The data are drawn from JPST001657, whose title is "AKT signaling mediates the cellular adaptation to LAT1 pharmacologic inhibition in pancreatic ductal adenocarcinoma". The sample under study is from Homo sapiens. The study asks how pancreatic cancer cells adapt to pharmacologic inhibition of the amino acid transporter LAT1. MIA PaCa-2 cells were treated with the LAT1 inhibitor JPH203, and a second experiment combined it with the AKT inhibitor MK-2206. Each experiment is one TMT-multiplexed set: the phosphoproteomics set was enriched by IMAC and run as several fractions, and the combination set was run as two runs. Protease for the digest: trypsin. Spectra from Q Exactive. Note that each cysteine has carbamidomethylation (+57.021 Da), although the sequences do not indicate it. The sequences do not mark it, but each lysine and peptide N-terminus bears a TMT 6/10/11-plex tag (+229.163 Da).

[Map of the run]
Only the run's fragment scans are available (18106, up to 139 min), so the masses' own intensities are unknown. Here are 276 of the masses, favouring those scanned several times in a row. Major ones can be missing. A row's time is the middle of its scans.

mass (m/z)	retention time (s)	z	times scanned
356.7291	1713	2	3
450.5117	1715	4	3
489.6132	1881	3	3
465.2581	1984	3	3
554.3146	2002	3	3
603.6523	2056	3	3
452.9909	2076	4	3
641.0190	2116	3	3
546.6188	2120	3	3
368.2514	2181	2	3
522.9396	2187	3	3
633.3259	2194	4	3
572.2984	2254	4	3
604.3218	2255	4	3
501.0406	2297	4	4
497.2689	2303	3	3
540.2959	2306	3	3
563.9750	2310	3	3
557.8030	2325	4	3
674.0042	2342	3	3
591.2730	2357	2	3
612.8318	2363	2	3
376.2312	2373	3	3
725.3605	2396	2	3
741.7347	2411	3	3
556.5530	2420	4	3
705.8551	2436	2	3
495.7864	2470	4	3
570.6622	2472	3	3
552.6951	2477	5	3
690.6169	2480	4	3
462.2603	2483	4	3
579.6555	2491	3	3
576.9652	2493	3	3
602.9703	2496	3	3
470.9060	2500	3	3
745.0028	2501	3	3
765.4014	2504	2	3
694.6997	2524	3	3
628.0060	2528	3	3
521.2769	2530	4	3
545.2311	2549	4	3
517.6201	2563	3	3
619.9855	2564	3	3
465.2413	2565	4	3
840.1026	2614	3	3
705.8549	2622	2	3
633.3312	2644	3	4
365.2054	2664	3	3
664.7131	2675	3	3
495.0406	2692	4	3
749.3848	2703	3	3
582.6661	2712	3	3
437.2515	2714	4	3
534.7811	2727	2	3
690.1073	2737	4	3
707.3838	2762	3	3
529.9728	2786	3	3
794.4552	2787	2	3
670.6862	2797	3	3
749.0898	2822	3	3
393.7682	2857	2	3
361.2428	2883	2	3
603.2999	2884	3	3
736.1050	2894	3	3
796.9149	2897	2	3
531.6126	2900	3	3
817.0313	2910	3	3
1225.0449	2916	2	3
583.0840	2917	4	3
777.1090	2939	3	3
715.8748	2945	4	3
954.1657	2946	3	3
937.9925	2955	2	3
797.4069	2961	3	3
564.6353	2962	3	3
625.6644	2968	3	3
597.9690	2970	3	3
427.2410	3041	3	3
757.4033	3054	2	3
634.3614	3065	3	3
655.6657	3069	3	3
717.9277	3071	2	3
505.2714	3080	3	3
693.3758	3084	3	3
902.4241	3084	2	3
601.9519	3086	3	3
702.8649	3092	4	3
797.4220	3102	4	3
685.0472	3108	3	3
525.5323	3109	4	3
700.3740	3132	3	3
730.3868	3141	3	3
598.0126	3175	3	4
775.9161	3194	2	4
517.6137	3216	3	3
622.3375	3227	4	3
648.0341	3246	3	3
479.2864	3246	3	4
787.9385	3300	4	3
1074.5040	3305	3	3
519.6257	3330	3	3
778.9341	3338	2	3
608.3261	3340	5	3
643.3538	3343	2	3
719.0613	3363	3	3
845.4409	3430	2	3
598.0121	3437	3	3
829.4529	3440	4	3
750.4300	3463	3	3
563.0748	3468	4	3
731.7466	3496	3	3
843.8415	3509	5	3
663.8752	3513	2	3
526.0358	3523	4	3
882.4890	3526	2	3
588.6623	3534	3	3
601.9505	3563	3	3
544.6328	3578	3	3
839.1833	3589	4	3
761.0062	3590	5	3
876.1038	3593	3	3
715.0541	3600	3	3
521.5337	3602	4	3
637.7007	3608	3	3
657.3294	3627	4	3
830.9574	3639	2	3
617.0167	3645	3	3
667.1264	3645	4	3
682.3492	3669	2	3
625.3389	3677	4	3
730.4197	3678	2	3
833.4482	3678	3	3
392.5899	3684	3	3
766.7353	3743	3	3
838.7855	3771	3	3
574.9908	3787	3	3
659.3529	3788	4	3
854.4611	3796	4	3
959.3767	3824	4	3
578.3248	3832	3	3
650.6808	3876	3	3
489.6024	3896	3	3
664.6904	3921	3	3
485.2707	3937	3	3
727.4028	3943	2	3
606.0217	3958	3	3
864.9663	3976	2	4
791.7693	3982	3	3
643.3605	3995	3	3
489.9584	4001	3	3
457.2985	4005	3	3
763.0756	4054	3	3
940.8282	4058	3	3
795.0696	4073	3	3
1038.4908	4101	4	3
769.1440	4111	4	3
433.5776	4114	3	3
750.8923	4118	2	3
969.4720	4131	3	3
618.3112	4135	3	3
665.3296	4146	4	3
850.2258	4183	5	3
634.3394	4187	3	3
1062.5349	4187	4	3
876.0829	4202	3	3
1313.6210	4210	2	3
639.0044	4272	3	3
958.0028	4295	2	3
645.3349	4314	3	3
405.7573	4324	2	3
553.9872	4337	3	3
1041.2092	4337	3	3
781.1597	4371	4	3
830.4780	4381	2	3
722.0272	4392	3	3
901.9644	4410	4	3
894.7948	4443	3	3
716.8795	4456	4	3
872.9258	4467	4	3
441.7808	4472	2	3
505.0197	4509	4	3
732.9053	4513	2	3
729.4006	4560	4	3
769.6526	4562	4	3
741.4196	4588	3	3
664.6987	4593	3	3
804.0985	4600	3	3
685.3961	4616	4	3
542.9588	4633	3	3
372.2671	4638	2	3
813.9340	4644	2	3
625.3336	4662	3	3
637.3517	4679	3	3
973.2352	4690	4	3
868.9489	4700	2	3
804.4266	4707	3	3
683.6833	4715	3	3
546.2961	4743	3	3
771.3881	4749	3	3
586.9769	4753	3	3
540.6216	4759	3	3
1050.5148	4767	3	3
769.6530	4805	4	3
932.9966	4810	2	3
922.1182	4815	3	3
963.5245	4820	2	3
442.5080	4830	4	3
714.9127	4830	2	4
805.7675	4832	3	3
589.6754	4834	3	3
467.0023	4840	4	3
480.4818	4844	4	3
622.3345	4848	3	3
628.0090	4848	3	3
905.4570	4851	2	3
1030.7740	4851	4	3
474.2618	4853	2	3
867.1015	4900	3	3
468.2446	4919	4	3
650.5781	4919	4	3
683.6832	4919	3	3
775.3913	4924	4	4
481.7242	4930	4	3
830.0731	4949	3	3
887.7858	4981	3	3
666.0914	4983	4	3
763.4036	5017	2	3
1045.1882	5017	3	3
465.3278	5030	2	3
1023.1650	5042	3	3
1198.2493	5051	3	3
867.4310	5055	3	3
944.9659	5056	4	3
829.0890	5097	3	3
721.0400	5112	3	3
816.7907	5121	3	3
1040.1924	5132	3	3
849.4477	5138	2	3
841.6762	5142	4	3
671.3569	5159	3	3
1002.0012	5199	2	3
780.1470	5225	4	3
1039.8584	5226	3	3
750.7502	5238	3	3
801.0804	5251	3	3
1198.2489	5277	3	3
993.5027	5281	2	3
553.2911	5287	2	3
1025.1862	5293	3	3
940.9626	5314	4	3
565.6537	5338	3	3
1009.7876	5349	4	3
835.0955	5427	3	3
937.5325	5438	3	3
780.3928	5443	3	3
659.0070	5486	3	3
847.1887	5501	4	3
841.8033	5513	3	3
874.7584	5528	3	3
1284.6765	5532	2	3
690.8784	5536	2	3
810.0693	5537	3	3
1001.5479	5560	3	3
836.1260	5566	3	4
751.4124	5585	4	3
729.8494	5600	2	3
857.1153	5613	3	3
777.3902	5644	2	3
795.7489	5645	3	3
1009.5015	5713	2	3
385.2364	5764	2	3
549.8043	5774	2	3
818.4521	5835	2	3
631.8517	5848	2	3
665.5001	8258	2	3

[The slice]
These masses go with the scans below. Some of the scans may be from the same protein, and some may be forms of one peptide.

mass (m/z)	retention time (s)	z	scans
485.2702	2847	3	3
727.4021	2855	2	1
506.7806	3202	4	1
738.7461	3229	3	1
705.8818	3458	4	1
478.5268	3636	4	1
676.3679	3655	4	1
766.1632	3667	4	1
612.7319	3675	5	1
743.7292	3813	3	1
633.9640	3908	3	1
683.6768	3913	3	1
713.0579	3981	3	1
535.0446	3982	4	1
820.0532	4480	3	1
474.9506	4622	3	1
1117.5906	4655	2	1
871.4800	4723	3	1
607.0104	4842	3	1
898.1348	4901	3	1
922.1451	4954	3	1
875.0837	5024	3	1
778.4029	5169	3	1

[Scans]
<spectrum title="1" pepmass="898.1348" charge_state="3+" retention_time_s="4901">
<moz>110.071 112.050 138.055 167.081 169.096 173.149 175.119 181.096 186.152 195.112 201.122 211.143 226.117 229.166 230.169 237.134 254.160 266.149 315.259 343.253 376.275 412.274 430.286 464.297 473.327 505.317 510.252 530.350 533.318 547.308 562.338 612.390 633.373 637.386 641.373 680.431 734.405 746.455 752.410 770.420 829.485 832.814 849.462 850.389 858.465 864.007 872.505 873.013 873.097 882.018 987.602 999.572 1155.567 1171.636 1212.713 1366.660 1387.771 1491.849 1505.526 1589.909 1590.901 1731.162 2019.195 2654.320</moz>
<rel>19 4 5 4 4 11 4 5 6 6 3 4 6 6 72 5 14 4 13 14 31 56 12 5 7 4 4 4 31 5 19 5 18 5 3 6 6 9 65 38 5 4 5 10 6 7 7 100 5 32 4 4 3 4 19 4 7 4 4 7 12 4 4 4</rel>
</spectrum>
What it could be: {"LS(ph)PQDPRPLS(ph)PGALQLAGEK": 0.99}
Peak labels: y1 +K at 376.275, y2 +E at 505.317, y3 +G at 562.338, y4 +A at 633.373, y5 +L at 746.455, y7 +LQ at 987.602, y10 +PGA at 1212.713, b1 +L at 343.253, b2 +S(ph) at 510.252, b5 +PQD at 850.389, y11-H3PO4²⁺ at 641.373, y15-H3PO4²⁺ at 873.013, b2-H3PO4 at 412.274, b4-H3PO4 at 637.386, b5-H3PO4 at 752.410, b6-H3PO4 at 849.462, a1 at 315.259, internal PL at 211.143, internal PQ at 226.117, internal PR at 254.160, internal PRPL at 464.297, whole tag at 230.169

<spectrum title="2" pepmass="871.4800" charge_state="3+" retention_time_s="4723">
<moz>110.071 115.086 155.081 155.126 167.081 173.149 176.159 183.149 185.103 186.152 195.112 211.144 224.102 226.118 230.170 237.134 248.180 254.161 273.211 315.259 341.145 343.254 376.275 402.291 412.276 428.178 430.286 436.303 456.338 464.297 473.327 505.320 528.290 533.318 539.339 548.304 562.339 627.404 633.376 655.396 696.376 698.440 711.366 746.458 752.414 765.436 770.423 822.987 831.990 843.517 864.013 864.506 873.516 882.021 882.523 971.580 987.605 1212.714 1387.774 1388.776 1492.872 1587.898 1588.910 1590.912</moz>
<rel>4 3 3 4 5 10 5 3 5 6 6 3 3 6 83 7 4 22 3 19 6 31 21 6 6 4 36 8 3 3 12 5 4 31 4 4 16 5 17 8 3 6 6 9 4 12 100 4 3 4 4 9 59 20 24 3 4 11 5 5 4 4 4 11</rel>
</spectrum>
Relative to scan 1, this peptide measures about 79.96 Da lighter. Recurring here: that scan's b1, y1, y2, y3, y4, y5, y7 and y10. Shifted by that mass: scan 1's b2 to 430.286, b5 to 770.423.
What it could be: {"LSPQDPRPLS(ph)PGALQLAGEK": 0.99}
Peak labels: y1 +K at 376.275, y2 +E at 505.320, y3 +G at 562.339, y4 +A at 633.376, y5 +L at 746.458, y7 +LQ at 987.605, y10 +PGA at 1212.714, b1 +L at 343.254, b2 +S at 430.286, b4 +PQ at 655.396, b5 +D at 770.423, b2-H2O at 412.276, b5-H2O at 752.414, a1 at 315.259, a2 at 402.291, a4 at 627.404, internal PGA at 226.118, internal PQD at 341.145, internal SPQD at 428.178, internal PRPL at 464.297, whole tag at 230.170

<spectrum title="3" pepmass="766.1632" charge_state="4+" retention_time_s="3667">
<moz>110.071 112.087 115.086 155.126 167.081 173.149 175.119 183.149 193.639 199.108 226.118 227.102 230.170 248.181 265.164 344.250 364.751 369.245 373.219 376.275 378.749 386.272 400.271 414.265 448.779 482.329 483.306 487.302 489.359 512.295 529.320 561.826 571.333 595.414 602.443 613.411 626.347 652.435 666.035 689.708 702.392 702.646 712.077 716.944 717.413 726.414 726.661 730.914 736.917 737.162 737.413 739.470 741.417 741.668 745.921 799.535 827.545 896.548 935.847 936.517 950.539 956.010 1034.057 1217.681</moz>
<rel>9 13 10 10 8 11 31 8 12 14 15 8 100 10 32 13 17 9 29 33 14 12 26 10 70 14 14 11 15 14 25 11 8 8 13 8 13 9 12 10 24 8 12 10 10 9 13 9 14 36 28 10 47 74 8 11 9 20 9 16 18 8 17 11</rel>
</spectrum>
What it could be: {"RILGSAS(ph)PEEEQEKPILDRPTR as its M+2 isotope": 0.85}
Peak labels: y1 +R at 175.119, y3 +PT at 373.219, y4 +R at 529.320, y4²⁺ at 265.164, b1 +R at 386.272, b1²⁺ at 193.639, b5²⁺ at 378.749, b6²⁺ +A at 414.265, y4-NH3 at 512.295, y8-NH3 at 950.539, b2-NH3 at 482.329, b3-NH3 at 595.414, b4-NH3 at 652.435, b5-NH3 at 739.470, b7-H3PO4 at 896.548, b7-H3PO4²⁺ at 448.779, b9-H3PO4²⁺ at 561.826, Imm-R-NH3 at 112.087, whole tag at 230.170

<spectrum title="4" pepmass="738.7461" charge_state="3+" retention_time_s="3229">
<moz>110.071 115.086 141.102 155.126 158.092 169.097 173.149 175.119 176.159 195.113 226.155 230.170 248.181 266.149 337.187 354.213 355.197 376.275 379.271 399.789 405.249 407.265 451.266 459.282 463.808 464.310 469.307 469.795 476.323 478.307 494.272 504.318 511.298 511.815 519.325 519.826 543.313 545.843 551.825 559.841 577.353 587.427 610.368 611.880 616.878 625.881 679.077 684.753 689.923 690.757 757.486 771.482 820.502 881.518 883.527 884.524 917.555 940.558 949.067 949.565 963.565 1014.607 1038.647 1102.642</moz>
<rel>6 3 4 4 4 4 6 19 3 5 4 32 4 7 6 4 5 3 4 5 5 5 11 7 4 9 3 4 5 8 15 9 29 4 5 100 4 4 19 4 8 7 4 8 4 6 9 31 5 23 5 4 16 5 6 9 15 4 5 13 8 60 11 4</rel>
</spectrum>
What it could be: {"M(ox)RKET(ph)PPPLVPPAAR": 0.90}
Peak labels: y1 +R at 175.119, y5 at 511.298, y6 +V at 610.368, y8 +PL at 820.502, y9 +P at 917.555, y9²⁺ at 459.282, y10 +P at 1014.607, y1-NH3 at 158.092, y5-NH3 at 494.272, b2-CH4SO at 469.307, b5-H3PO4 at 1102.642, b5-H3PO4²⁺ at 551.825, internal PPA at 266.149, internal PPAA at 337.187, internal PPPL at 405.249, internal PPLV at 407.265, internal PPPLV at 504.318, whole tag at 230.170

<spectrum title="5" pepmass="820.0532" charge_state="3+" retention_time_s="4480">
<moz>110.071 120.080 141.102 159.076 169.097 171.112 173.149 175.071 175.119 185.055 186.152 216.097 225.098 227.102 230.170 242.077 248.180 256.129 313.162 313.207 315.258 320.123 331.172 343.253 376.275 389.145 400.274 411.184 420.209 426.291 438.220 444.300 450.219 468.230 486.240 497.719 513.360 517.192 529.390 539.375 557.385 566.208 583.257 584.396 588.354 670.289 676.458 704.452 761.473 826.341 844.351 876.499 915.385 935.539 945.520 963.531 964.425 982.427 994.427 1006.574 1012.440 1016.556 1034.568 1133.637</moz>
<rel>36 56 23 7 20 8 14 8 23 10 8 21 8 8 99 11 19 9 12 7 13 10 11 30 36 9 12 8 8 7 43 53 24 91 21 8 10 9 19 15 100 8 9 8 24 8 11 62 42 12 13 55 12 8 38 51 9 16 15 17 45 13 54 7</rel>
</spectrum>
What it could be: no peptide assigned

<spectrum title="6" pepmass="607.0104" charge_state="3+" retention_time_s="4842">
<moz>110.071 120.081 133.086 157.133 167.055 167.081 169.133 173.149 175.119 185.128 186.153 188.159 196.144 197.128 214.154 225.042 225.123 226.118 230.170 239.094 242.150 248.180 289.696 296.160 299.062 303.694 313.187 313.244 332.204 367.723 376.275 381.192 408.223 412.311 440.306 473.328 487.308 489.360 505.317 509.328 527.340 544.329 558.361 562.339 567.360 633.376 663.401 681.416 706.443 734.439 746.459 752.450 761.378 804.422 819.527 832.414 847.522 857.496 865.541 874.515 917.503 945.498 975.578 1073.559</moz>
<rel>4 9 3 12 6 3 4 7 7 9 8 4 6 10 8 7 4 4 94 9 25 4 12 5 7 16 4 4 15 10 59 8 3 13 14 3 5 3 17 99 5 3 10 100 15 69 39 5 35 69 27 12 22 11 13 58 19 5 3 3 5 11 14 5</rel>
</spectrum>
Compared with scan 2, the neutral mass is about 793.41 Da lighter. Recurring here: scan 2's y1, y2, y3, y4 and y5.
What it could be: {"PLS(ph)PGALQLAGEK": 0.99}
Peak labels: y1 +K at 376.275, y2 +E at 505.317, y3 +G at 562.339, y4 +A at 633.376, y5 +L at 746.459, y6 +Q at 874.515, b2 +PL at 440.306, b5 +S(ph)PG at 761.378, b6 +A at 832.414, b7 +L at 945.498, b8 +Q at 1073.559, y2-H2O at 487.308, y3-H2O at 544.329, y6-NH3 at 857.496, b3-H3PO4 at 509.328, b5-H3PO4 at 663.401, b6-H3PO4 at 734.439, b7-H3PO4 at 847.522, b8-H3PO4 at 975.578, a2 at 412.311, a6 at 804.422, a7 at 917.503, internal AL-CO at 157.133, internal AL at 185.128, internal LQ-CO at 214.154, internal PGA at 226.118, internal LQ at 242.150, internal ALQ at 313.187, whole tag at 230.170

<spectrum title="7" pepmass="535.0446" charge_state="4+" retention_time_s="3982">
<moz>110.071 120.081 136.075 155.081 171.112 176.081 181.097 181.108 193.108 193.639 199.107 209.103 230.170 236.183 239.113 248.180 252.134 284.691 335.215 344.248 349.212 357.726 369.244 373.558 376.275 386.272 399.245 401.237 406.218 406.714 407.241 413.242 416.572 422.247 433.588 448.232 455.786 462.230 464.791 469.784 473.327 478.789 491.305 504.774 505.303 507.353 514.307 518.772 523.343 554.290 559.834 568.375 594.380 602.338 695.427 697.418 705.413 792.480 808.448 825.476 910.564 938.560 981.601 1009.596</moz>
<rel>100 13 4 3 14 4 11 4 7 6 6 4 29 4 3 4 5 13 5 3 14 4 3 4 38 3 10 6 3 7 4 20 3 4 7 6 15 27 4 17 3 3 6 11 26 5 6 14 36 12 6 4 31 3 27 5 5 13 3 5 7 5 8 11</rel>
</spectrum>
What it could be: {"RLS(ph)EQLAHTPTAFK": 0.99}
Peak labels: y1 +K at 376.275, y2 +F at 523.343, y3 +A at 594.380, y4 +T at 695.427, y5 +P at 792.480, b1 +R at 386.272, b1²⁺ at 193.639, b5²⁺ at 462.230, b6²⁺ +L at 518.772, b7²⁺ +A at 554.290, b3-H3PO4 at 568.375, b3-H3PO4²⁺ at 284.691, b4-H3PO4 at 697.418, b4-H3PO4²⁺ at 349.212, b5-H3PO4 at 825.476, b5-H3PO4²⁺ at 413.242, b6-H3PO4 at 938.560, b6-H3PO4²⁺ at 469.784, b7-H3PO4 at 1009.596, b7-H3PO4²⁺ at 505.303, internal TP-CO at 171.112, internal TP-H2O at 181.097, internal AH-CO at 181.108, internal TP at 199.107, internal AH at 209.103, internal HT at 239.113, Imm-H at 110.071, Imm-F at 120.081, whole tag at 230.170

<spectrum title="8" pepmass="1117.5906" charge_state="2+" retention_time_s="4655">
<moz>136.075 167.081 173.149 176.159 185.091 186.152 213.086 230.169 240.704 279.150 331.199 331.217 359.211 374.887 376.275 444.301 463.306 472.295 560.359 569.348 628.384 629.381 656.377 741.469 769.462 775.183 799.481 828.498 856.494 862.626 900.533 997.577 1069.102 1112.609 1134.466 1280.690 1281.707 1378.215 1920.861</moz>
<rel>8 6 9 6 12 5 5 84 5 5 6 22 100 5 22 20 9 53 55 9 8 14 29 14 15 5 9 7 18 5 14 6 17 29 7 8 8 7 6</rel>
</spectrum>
What it could be: {"ELPSLSPAPDTGLS(ph)PSK": 0.99}
Peak labels: y1 +K at 376.275, y2 +S at 463.306, y3 +P at 560.359, b1 +E at 359.211, b2 +L at 472.295, b3 +P at 569.348, b4 +S at 656.377, b5 +L at 769.462, b6 +S at 856.494, y4-H3PO4 at 629.381, y6-H3PO4 at 799.481, y7-H3PO4 at 900.533, y9-H3PO4 at 1112.609, y11-H3PO4 at 1280.690, a1 at 331.217, a2 at 444.301, a4 at 628.384, a5 at 741.469, a6 at 828.498, internal PS-H2O at 167.081, internal PS at 185.091, internal PD at 213.086, whole tag at 230.169

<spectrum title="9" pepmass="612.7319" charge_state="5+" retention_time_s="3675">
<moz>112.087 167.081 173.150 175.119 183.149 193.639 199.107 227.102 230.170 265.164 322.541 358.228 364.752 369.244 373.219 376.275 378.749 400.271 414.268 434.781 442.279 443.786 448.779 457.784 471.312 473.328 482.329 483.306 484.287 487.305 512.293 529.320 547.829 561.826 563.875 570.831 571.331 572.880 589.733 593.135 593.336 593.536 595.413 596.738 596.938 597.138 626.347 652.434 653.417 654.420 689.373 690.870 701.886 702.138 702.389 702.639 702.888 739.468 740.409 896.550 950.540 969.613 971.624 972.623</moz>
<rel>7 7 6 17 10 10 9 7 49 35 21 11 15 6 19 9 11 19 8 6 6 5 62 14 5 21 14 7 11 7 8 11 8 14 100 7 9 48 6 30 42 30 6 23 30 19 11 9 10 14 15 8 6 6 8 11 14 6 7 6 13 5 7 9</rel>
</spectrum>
What it could be: {"RILGSAS(ph)PEEEQEKPILDRPTR": 0.99}
Peak labels: y1 +R at 175.119, y3 +PT at 373.219, y4 +R at 529.320, y4²⁺ at 265.164, y8²⁺ at 484.287, y9³⁺ +K at 442.279, y15³⁺ at 689.373, b1²⁺ +R at 193.639, b5²⁺ at 378.749, b6²⁺ +A at 414.268, y4-NH3 at 512.293, y6-NH3 at 740.409, y8-NH3 at 950.540, b2-NH3 at 482.329, b3-NH3 at 595.413, b4-NH3 at 652.434, b5-NH3 at 739.468, b7-H3PO4 at 896.550, b7-H3PO4²⁺ at 448.779, b9-H3PO4²⁺ at 561.826, b11-H3PO4²⁺ at 690.870, p-H3PO4⁵⁺ at 593.135, Imm-R-NH3 at 112.087, whole tag at 230.170, p-H3PO4⁵⁺ iso1 at 593.336, p-H3PO4⁵⁺ iso2 at 593.536

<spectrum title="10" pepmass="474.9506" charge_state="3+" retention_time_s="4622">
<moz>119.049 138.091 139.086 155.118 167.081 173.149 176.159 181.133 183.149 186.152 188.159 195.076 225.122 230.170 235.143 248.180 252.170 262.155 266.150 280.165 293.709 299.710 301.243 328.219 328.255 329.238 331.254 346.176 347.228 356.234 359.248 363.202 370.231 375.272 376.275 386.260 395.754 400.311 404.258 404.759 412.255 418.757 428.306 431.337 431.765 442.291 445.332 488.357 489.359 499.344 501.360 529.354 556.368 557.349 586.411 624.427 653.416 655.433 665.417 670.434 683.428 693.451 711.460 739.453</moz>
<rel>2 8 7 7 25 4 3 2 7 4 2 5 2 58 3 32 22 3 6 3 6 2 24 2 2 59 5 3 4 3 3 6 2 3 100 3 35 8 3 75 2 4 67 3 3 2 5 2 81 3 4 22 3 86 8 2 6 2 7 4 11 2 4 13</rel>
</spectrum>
What it could be: {"VVELS(ph)PLK": 0.99}
Peak labels: y1 +K at 376.275, y2 +L at 489.359, y3 +P at 586.411, y3²⁺ at 293.709, b1 +V at 329.238, b2 +V at 428.306, b3 +E at 557.349, b4 +L at 670.434, y1-NH3 at 359.248, y4-H3PO4 at 655.433, y4-H3PO4²⁺ at 328.219, b5-H3PO4 at 739.453, a1 at 301.243, a2 at 400.311, a3 at 529.354, p-H3PO4³⁺ at 442.291, whole tag at 230.170

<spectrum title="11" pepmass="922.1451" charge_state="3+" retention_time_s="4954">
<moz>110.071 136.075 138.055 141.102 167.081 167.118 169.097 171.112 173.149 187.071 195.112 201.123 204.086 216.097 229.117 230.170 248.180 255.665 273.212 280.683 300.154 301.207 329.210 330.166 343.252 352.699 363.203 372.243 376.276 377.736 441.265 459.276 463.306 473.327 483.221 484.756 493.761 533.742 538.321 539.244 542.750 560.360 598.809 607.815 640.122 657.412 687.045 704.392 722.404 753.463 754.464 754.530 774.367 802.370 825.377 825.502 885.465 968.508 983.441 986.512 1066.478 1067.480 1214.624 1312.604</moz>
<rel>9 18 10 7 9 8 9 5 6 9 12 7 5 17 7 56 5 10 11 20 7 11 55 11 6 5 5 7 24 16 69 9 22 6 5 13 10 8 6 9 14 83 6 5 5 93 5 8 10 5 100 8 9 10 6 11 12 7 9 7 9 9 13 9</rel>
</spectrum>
What it could be: {"AAS(ph)PPSYTLDLGESQLAPPPSK": 0.98}
Peak labels: y1 +K at 376.276, y2 +S at 463.306, y3 +P at 560.360, y3²⁺ at 280.683, y4 +P at 657.412, y4²⁺ at 329.210, y5 +P at 754.464, y5²⁺ at 377.736, y6 +A at 825.502, b1 +A at 301.207, b2 +A at 372.243, b3 +S(ph) at 539.244, b7 at 983.441, b10 +TLD at 1312.604, b3-H3PO4 at 441.265, b4-H3PO4 at 538.321, b6-H3PO4 at 722.404, b6-H2O at 802.370, b7-H3PO4 at 885.465, b8-H3PO4 at 986.512, b8-H2O at 1066.478, b10-H3PO4 at 1214.624, a1 at 273.212, internal AP-CO at 141.102, internal PP-CO at 167.118, internal AP at 169.097, internal LG at 171.112, internal GE at 187.071, internal PP at 195.112, internal LD-CO at 201.123, internal SQ at 216.097, internal LD at 229.117, internal LGE at 300.154, internal TLD at 330.166, internal APPP at 363.203, Imm-Y at 136.075, whole tag at 230.170, b8-H2O iso1 at 1067.480

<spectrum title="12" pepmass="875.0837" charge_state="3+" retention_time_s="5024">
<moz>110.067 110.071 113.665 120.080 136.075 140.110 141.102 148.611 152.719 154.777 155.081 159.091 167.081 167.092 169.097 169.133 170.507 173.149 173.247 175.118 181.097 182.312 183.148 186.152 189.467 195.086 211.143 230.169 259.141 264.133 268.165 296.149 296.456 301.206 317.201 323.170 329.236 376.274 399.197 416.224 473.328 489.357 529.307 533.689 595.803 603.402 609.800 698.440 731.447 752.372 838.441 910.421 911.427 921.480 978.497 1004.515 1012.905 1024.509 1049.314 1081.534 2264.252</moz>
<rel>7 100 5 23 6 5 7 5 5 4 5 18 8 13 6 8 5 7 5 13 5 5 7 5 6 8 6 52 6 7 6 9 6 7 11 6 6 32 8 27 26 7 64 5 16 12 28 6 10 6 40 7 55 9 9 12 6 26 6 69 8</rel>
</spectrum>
What it could be: {"SFSTGSDLGHWVTT(ph)PPDIPGSR": 0.90, "SFSTGSDLGHWVT(ph)TPPDIPGSR": 0.05}
Same sequence; the site is what is uncertain.
Peak labels (best match): y1 +R at 175.118, y4 +PGS at 416.224, y5 +I at 529.307, y8 +PPD at 838.441, b1 +S at 317.201, b7 at 911.427, b8 +L at 1024.509, b9 +G at 1081.534, b10²⁺ +H at 609.800, b12²⁺ +WV at 752.372, y4-NH3 at 399.197, y9-H3PO4 at 921.480, internal PG at 155.081, internal GH-CO at 167.092, internal IP-CO at 183.148, internal GH at 195.086, internal IP at 211.143, internal IPG at 268.165, Imm-H at 110.071, Imm-F at 120.080, Imm-W at 159.091, whole tag at 230.169

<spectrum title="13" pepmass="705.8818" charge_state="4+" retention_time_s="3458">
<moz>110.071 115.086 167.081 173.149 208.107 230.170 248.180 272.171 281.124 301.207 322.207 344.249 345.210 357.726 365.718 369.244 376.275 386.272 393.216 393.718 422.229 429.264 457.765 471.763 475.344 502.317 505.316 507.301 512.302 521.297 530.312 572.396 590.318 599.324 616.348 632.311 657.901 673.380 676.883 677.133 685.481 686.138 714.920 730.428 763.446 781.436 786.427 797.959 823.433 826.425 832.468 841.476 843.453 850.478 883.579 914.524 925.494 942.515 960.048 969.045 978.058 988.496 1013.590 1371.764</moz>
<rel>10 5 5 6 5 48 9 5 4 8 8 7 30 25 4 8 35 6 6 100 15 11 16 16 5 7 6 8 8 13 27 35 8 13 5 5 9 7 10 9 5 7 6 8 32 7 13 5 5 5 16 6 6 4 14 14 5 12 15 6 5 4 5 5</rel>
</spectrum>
What it could be: {"RPT(ph)SN(deam)GVVSSPNSTSRPTLPVK": 0.80, "RPTSNGVVSS(ph)PNSTSRPTLPVK as its M+1 isotope": 0.05}
Peak labels (best match): y1 +K at 376.275, y2 +V at 475.344, y3 +P at 572.396, y4 +L at 685.481, y6 +PT at 883.579, y10²⁺ at 657.901, y11²⁺ +N at 714.920, y12²⁺ +P at 763.446, y14²⁺ +SS at 850.478, y17²⁺ +GVV at 978.058, b1 +R at 386.272, y13-H2O²⁺ at 797.959, y14-H2O²⁺ at 841.476, y17-H2O²⁺ at 969.045, b10-H3PO4²⁺ at 599.324, whole tag at 230.170

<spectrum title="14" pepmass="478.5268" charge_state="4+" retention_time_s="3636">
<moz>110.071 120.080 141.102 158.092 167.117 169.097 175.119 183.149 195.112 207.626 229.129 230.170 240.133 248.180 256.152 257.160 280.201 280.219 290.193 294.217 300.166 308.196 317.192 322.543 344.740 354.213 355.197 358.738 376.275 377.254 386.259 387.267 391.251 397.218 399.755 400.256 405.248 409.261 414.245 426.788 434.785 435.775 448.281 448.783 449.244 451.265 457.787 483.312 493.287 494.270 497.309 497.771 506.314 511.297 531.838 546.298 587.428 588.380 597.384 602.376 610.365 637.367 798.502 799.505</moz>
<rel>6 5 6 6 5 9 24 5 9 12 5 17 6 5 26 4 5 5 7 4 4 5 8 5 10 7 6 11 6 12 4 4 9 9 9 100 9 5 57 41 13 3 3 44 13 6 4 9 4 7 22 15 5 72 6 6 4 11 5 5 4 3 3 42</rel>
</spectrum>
Relative to scan 4, the neutral mass is about 303.14 Da lighter. The peaks in common include scan 4's y1, y5 and y6.
What it could be: {"KET(ph)PPPLVPPAAR": 0.99}
Peak labels: y1 +R at 175.119, y3 +AA at 317.192, y4 +P at 414.245, y4²⁺ at 207.626, y5 +P at 511.297, y5²⁺ at 256.152, y6 +V at 610.365, b1 +K at 587.428, b1²⁺ at 294.217, b2²⁺ +E at 358.738, b3²⁺ +T(ph) at 449.244, b4²⁺ +P at 497.771, b5²⁺ +P at 546.298, y1-NH3 at 158.092, y2-NH3 at 229.129, y3-NH3 at 300.166, y4-NH3 at 397.218, y5-NH3 at 494.270, b3-H3PO4 at 799.505, b3-H3PO4²⁺ at 400.256, b4-H3PO4²⁺ at 448.783, b5-H3PO4²⁺ at 497.309, b7-H3PO4²⁺ at 602.376, internal PA-CO at 141.102, internal PP-CO at 167.117, internal PA at 169.097, internal PP at 195.112, internal PAA at 240.133, internal PPL at 308.196, internal PPPL at 405.248, whole tag at 230.170

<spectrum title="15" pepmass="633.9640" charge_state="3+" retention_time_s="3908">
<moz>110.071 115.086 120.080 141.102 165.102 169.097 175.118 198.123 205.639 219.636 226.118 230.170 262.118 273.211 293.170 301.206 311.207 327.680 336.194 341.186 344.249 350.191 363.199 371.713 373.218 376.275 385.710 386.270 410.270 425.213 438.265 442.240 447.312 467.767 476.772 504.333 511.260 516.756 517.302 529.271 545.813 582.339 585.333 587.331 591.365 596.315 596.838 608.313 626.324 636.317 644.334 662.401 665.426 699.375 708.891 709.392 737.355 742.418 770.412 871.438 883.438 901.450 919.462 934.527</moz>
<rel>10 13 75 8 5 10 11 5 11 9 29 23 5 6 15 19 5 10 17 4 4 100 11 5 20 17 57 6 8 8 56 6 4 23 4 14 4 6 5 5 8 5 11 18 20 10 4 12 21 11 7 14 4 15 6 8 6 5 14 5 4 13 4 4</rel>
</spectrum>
What it could be: {"AHFNAMFQPSS(ph)PTR": 0.90, "AHFNAMFQPS(ph)SPTR": 0.05}
Same sequence; the site is what is uncertain.
Peak labels (best match): y1 +R at 175.118, y3 +PT at 373.218, b1 +A at 301.206, b2 +H at 438.265, b2²⁺ at 219.636, b3 +F at 585.333, b3²⁺ at 293.170, b4 +N at 699.375, b4²⁺ at 350.191, b5 +A at 770.412, b5²⁺ at 385.710, b6 +M at 901.450, y4-H3PO4 at 442.240, y5-H3PO4 at 529.271, y6-H3PO4 at 626.324, b4-H2O²⁺ at 341.186, b6-H2O at 883.438, a1 at 273.211, a2 at 410.270, a5 at 742.418, internal QP-CO at 198.123, internal QP at 226.118, internal FN at 262.118, Imm-H at 110.071, Imm-F at 120.080, whole tag at 230.170

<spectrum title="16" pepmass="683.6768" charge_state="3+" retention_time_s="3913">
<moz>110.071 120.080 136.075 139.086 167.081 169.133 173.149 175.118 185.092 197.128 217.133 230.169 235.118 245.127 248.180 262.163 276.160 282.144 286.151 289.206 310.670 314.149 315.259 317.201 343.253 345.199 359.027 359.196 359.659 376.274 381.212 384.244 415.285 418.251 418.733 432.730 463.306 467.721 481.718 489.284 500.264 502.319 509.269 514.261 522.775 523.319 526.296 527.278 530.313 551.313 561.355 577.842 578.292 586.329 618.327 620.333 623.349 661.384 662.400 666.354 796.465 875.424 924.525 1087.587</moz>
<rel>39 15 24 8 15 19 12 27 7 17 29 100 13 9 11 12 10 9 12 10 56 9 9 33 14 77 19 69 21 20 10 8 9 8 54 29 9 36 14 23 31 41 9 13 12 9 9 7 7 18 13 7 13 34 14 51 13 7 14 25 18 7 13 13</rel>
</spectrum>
What it could be: {"SPHS(ph)PFYQLPPSVQR": 0.99}
Peak labels: y1 +R at 175.118, y5 at 586.329, y7 +LP at 796.465, y8 +Q at 924.525, y9 +Y at 1087.587, y11²⁺ +PF at 666.354, b1 +S at 317.201, b3 +PH at 551.313, b3²⁺ at 276.160, b4²⁺ +S(ph) at 359.659, b6²⁺ +PF at 481.718, y2-NH3 at 286.151, b4-H3PO4 at 620.333, b4-H3PO4²⁺ at 310.670, b5-H3PO4²⁺ at 359.196, b6-H3PO4²⁺ at 432.730, b7-H3PO4²⁺ at 514.261, b8-H3PO4²⁺ at 578.292, a1 at 289.206, a3 at 523.319, internal PS-H2O at 167.081, internal PS at 185.092, internal PF-CO at 217.133, internal PH at 235.118, internal PF at 245.127, internal PPS at 282.144, internal PPSV at 381.212, internal PPSVQ at 509.269, Imm-H at 110.071, Imm-F at 120.080, Imm-Y at 136.075, whole tag at 230.169

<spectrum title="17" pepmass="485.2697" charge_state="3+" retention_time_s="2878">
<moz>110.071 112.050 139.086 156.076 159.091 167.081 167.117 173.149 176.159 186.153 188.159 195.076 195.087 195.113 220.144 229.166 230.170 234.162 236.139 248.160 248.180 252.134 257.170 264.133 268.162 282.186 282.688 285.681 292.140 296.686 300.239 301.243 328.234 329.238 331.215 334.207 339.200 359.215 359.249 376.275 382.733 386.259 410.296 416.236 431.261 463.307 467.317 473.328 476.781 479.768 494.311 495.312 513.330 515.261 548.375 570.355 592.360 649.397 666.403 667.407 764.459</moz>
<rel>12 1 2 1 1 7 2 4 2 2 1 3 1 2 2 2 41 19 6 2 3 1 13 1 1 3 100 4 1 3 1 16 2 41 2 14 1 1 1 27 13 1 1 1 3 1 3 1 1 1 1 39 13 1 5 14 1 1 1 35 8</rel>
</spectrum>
What it could be: {"VPS(ph)PPPGHK": 0.99}
Peak labels: y1 +K at 376.275, y2 +H at 513.330, y2²⁺ at 257.170, y3 +G at 570.355, y3²⁺ at 285.681, y4 +P at 667.407, y4²⁺ at 334.207, y5 +P at 764.459, y5²⁺ at 382.733, y6²⁺ +P at 431.261, b1 +V at 329.238, y1-NH3 at 359.249, y4-H2O at 649.397, b3-H3PO4 at 495.312, b4-H3PO4 at 592.360, a1 at 301.243, internal PP-CO at 167.117, internal GH at 195.087, internal PP at 195.113, internal PPG at 252.134, internal PGH at 292.140, Imm-H at 110.071, whole tag at 230.170

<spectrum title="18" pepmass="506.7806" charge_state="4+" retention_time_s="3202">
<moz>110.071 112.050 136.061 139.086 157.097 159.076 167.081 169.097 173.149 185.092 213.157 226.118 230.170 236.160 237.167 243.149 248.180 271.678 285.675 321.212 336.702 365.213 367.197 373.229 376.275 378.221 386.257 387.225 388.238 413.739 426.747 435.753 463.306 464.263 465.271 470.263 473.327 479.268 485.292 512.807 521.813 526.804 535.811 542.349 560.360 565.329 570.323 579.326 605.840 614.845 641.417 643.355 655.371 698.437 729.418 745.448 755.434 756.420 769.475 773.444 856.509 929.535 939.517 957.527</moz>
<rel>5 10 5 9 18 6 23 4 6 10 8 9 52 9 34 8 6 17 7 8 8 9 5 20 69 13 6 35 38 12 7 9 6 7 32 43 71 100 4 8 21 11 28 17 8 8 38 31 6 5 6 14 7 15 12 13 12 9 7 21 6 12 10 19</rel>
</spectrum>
What it could be: {"RASAGTPSLSAGVS(ph)PK": 0.99}
Peak labels: y1 +K at 376.275, y2 +P at 473.327, y2²⁺ at 237.167, b5²⁺ at 336.702, b6 +T at 773.444, b6²⁺ at 387.225, b7²⁺ +P at 435.753, b8 +S at 957.527, b8²⁺ at 479.268, b9²⁺ +L at 535.811, b10²⁺ +S at 579.326, b11²⁺ +A at 614.845, b12²⁺ +G at 643.355, y3-H3PO4 at 542.349, y3-H3PO4²⁺ at 271.678, y4-H3PO4 at 641.417, y4-H3PO4²⁺ at 321.212, y5-H3PO4 at 698.437, y6-H3PO4 at 769.475, y7-H3PO4 at 856.509, b5-NH3 at 655.371, b6-H2O at 755.434, b6-NH3 at 756.420, b6-H2O²⁺ at 378.221, b7-H2O²⁺ at 426.747, b8-H2O at 939.517, b8-H2O²⁺ at 470.263, b9-H2O²⁺ at 526.804, b10-H2O²⁺ at 570.323, b11-H2O²⁺ at 605.840, a6 at 745.448, a8 at 929.535, internal GV at 157.097, internal AS at 159.076, internal PS-H2O at 167.081, internal PS at 185.092, whole tag at 230.170

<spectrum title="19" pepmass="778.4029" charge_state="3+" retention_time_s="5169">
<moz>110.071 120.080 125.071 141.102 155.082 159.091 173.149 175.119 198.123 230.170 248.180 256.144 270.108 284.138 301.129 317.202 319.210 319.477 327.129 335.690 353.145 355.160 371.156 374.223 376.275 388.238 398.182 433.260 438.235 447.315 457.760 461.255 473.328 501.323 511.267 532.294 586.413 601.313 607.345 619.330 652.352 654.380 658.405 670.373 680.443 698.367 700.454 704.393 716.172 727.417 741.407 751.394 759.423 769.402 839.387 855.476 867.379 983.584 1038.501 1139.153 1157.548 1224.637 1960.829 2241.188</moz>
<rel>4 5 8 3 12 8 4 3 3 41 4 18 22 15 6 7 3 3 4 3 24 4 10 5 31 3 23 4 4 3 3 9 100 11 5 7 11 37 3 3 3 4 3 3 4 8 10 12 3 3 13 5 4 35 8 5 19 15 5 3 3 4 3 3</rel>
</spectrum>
What it could be: {"SGSAS(ph)PAPGDTLPWNLPK": 0.99}
Peak labels: y1 +K at 376.275, y2 +P at 473.328, y3 +L at 586.413, y4 +N at 700.454, y6 +PW at 983.584, b1 +S at 317.202, b2 +G at 374.223, b3 +S at 461.255, b4 +A at 532.294, b7 +S(ph)PA at 867.379, b5-H3PO4 at 601.313, b6-H3PO4 at 698.367, b7-H3PO4 at 769.402, b10-H3PO4 at 1038.501, a3 at 433.260, a7 at 839.387, internal PG at 155.082, internal PW-CO at 256.144, internal PGD at 270.108, internal PW at 284.138, internal WN at 301.129, internal PGDT at 371.156, internal PWN at 398.182, internal LPWN at 511.267, Imm-W at 159.091, whole tag at 230.170

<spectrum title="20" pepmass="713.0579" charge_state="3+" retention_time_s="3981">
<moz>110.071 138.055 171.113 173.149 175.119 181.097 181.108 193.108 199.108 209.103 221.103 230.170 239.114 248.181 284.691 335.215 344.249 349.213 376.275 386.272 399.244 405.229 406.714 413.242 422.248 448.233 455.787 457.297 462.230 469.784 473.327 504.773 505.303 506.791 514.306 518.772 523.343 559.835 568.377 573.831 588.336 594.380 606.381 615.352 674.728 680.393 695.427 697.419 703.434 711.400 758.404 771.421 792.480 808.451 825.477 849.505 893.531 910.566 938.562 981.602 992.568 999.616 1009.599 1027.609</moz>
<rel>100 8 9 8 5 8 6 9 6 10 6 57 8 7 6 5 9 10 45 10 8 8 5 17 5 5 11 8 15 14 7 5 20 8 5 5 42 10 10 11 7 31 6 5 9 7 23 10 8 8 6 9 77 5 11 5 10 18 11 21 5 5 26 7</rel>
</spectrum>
The same neutral mass as scan 7, at another charge and at about the same time. Shared peaks include that scan's b1, b5²⁺, b6²⁺, y1, y2, y3, y4 and y5.
What it could be: {"RLS(ph)EQLAHTPTAFK": 0.99}
Peak labels: y1 +K at 376.275, y2 +F at 523.343, y3 +A at 594.380, y4 +T at 695.427, y5 +P at 792.480, y6 +T at 893.531, b1 +R at 386.272, b5²⁺ at 462.230, b6²⁺ +L at 518.772, y7-H2O²⁺ at 506.791, b3-H3PO4 at 568.377, b3-H3PO4²⁺ at 284.691, b4-H3PO4 at 697.419, b4-H3PO4²⁺ at 349.213, b5-H3PO4 at 825.477, b5-H3PO4²⁺ at 413.242, b6-H3PO4 at 938.562, b6-H3PO4²⁺ at 469.784, b7-H3PO4 at 1009.599, b7-H3PO4²⁺ at 505.303, b8-H3PO4²⁺ at 573.831, p-H3PO4³⁺ at 680.393, internal TP-CO at 171.113, internal TP-H2O at 181.097, internal AH-CO at 181.108, internal TP at 199.108, internal AH at 209.103, internal HT-H2O at 221.103, internal HT at 239.114, Imm-H at 110.071, whole tag at 230.170

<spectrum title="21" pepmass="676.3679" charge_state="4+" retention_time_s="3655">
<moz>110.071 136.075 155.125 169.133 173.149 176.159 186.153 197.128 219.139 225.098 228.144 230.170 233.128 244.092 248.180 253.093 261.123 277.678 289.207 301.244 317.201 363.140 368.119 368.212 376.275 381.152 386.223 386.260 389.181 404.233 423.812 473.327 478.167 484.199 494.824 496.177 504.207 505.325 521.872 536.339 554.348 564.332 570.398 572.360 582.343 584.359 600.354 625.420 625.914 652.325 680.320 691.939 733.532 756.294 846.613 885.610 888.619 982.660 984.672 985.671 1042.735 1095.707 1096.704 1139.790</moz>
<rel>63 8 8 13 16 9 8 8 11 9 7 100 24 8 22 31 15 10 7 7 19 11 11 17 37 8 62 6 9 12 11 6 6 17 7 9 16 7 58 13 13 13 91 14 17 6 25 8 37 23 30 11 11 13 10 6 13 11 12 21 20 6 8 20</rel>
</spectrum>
What it could be: {"SS(ph)PVPYQDHDQPPVLKK": 0.95}
Peak labels: y1 +K at 376.275, y2 +K at 733.532, y3 +L at 846.613, y3²⁺ at 423.812, y5 +PV at 1042.735, y5²⁺ at 521.872, y6 +P at 1139.790, y6²⁺ at 570.398, y8²⁺ +DQ at 691.939, b1 +S at 317.201, b2 +S(ph) at 484.199, b4 +PV at 680.320, y7-NH3²⁺ at 625.914, b2-H3PO4 at 386.223, b4-H3PO4 at 582.343, a1 at 289.207, a4 at 652.325, internal PV-CO at 169.133, internal PV at 197.128, internal DH-CO at 225.098, internal PY-CO at 233.128, internal QD at 244.092, internal DH at 253.093, internal PY at 261.123, internal DHD at 368.119, internal QDH at 381.152, internal PYQ at 389.181, internal QDHD at 496.177, internal PYQD at 504.207, internal PYQDHD at 756.294, Imm-H at 110.071, Imm-Y at 136.075, whole tag at 230.170

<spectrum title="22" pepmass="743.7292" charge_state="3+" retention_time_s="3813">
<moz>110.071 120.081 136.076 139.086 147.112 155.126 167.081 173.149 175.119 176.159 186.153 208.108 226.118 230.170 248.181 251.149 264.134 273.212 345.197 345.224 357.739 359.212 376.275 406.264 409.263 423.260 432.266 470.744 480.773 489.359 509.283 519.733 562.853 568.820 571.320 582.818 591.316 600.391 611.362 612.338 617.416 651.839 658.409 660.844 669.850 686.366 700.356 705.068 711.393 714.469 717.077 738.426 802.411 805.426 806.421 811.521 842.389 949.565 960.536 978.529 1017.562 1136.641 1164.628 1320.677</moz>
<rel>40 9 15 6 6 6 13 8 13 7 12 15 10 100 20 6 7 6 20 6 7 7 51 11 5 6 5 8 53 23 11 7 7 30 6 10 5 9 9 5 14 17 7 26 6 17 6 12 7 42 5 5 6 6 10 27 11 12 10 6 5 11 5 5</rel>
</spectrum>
What it could be: {"EKEN(deam)GFSS(ph)PPQIK": 0.90}
Peak labels: y1 +K at 376.275, y2 +I at 489.359, y3 +Q at 617.416, y4 +P at 714.469, y4²⁺ at 357.739, y5 +P at 811.521, y5²⁺ at 406.264, y6 +S(ph) at 978.529, b1 +E at 359.212, b3²⁺ +KE at 423.260, b4 +N(deam) at 960.536, b4²⁺ at 480.773, b5 +G at 1017.562, b5²⁺ at 509.283, b6 +F at 1164.628, b6²⁺ at 582.818, y3-NH3 at 600.391, b8-H3PO4 at 1320.677, b8-H3PO4²⁺ at 660.844, a6 at 1136.641, Imm-F at 120.081, whole tag at 230.170

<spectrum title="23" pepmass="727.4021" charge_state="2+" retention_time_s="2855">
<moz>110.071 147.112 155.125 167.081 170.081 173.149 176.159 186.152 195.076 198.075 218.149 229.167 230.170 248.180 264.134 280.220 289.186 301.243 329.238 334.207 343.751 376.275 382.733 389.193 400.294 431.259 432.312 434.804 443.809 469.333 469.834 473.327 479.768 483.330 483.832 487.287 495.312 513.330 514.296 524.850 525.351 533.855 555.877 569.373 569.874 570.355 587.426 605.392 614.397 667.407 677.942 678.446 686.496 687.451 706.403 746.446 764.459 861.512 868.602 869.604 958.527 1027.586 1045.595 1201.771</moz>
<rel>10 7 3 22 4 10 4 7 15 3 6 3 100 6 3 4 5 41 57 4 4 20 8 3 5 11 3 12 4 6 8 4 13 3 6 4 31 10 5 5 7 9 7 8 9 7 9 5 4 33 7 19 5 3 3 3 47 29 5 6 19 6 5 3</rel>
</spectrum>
Same neutral mass as scan 17, at another charge and at about the same time. Recurring here: that scan's y1, y2, y3, y4, y4²⁺, y5, y5²⁺ and y6²⁺.
What it could be: {"VPS(ph)PPPGHK": 0.99}
Peak labels: y1 +K at 376.275, y2 +H at 513.330, y3 +G at 570.355, y4 +P at 667.407, y4²⁺ at 334.207, y5 +P at 764.459, y5²⁺ at 382.733, y6 +P at 861.512, y6²⁺ at 431.259, b1 +V at 329.238, y8-H3PO4 at 1027.586, y8-H3PO4²⁺ at 514.296, b3-H3PO4 at 495.312, a1 at 301.243, internal PPGH at 389.193, Imm-H at 110.071, whole tag at 230.170

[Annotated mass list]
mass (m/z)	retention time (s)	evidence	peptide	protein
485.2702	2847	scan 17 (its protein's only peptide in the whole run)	VPS(ph)PPPGHK	TOP1 (rests on one peptide)
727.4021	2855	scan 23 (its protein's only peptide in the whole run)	VPS(ph)PPPGHK	TOP1 (rests on one peptide)
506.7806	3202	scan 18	RASAGTPSLSAGVS(ph)PK	DOT1L
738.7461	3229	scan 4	M(ox)RKET(ph)PPPLVPPAAR	WDR77
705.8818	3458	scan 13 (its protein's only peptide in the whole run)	RPT(ph)SN(deam)GVVSSPNSTSRPTLPVK (modification uncertain)	SZRD1 (rests on one peptide)
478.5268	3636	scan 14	KET(ph)PPPLVPPAAR	WDR77
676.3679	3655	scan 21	SS(ph)PVPYQDHDQPPVLKK	DOT1L
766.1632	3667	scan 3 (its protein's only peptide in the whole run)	RILGSAS(ph)PEEEQEKPILDRPTR as its M+2 isotope	SZRD1 (rests on one peptide)
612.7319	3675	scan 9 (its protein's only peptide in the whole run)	RILGSAS(ph)PEEEQEKPILDRPTR	SZRD1 (rests on one peptide)
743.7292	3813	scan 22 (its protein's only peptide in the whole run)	EKEN(deam)GFSS(ph)PPQIK	TOP1 (rests on one peptide)
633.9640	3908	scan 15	AHFNAMFQPSS(ph)PTR (site uncertain)	GTF3C2
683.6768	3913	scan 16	SPHS(ph)PFYQLPPSVQR	DOT1L
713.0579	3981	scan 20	RLS(ph)EQLAHTPTAFK	PI4KB (or a close relative)
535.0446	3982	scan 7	RLS(ph)EQLAHTPTAFK	PI4KB (or a close relative)
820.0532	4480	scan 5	no label	-
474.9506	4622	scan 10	VVELS(ph)PLK	DOT1L
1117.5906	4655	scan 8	ELPSLSPAPDTGLS(ph)PSK	PI4KB (or a close relative)
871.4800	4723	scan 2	LSPQDPRPLS(ph)PGALQLAGEK	DOT1L
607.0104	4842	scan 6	PLS(ph)PGALQLAGEK	DOT1L
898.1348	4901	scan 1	LS(ph)PQDPRPLS(ph)PGALQLAGEK	DOT1L
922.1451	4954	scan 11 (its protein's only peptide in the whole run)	AAS(ph)PPSYTLDLGESQLAPPPSK	STRIP2 (rests on one peptide)
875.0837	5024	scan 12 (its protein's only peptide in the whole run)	SFSTGSDLGHWVTT(ph)PPDIPGSR (site uncertain)	SLC25A46 (rests on one peptide)
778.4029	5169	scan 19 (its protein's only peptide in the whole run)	SGSAS(ph)PAPGDTLPWNLPK	DST (rests on one peptide)

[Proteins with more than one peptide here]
- Scans 1, 2, 6, 10, 16, 18 and 21: 6 peptides of Histone-lysine N-methyltransferase, H3 lysine-79 specific (DOT1L, Q8TEK3). These scans cover residues 293-300, 455-469, 825-844, 1091-1106 and 1152-1168 of its 1537 residues.
- Scans 3, 9 and 13: 2 peptides of SUZ RNA-binding domain-containing (SZRD1, Q7Z422). These scans cover residues 65-86 and 101-122 of its 152 residues.
- Scans 4 and 14: 2 peptides of Methylosome protein WDR77 (WDR77, Q9BQA1). These scans cover residues 1-15 of its 342 residues.
- Scans 7, 8 and 20: 2 peptides of Isoform 2 of Phosphatidylinositol 4-kinase beta (PI4KB, Q9UBF8-2). These scans cover residues 253-269 and 494-507 of its 801 residues. Each could also come from a close relative.
- Scans 17, 22 and 23: 2 peptides of DNA topoisomerase 1 (TOP1, P11387). These scans cover residues 105-117 and 392-400 of its 765 residues.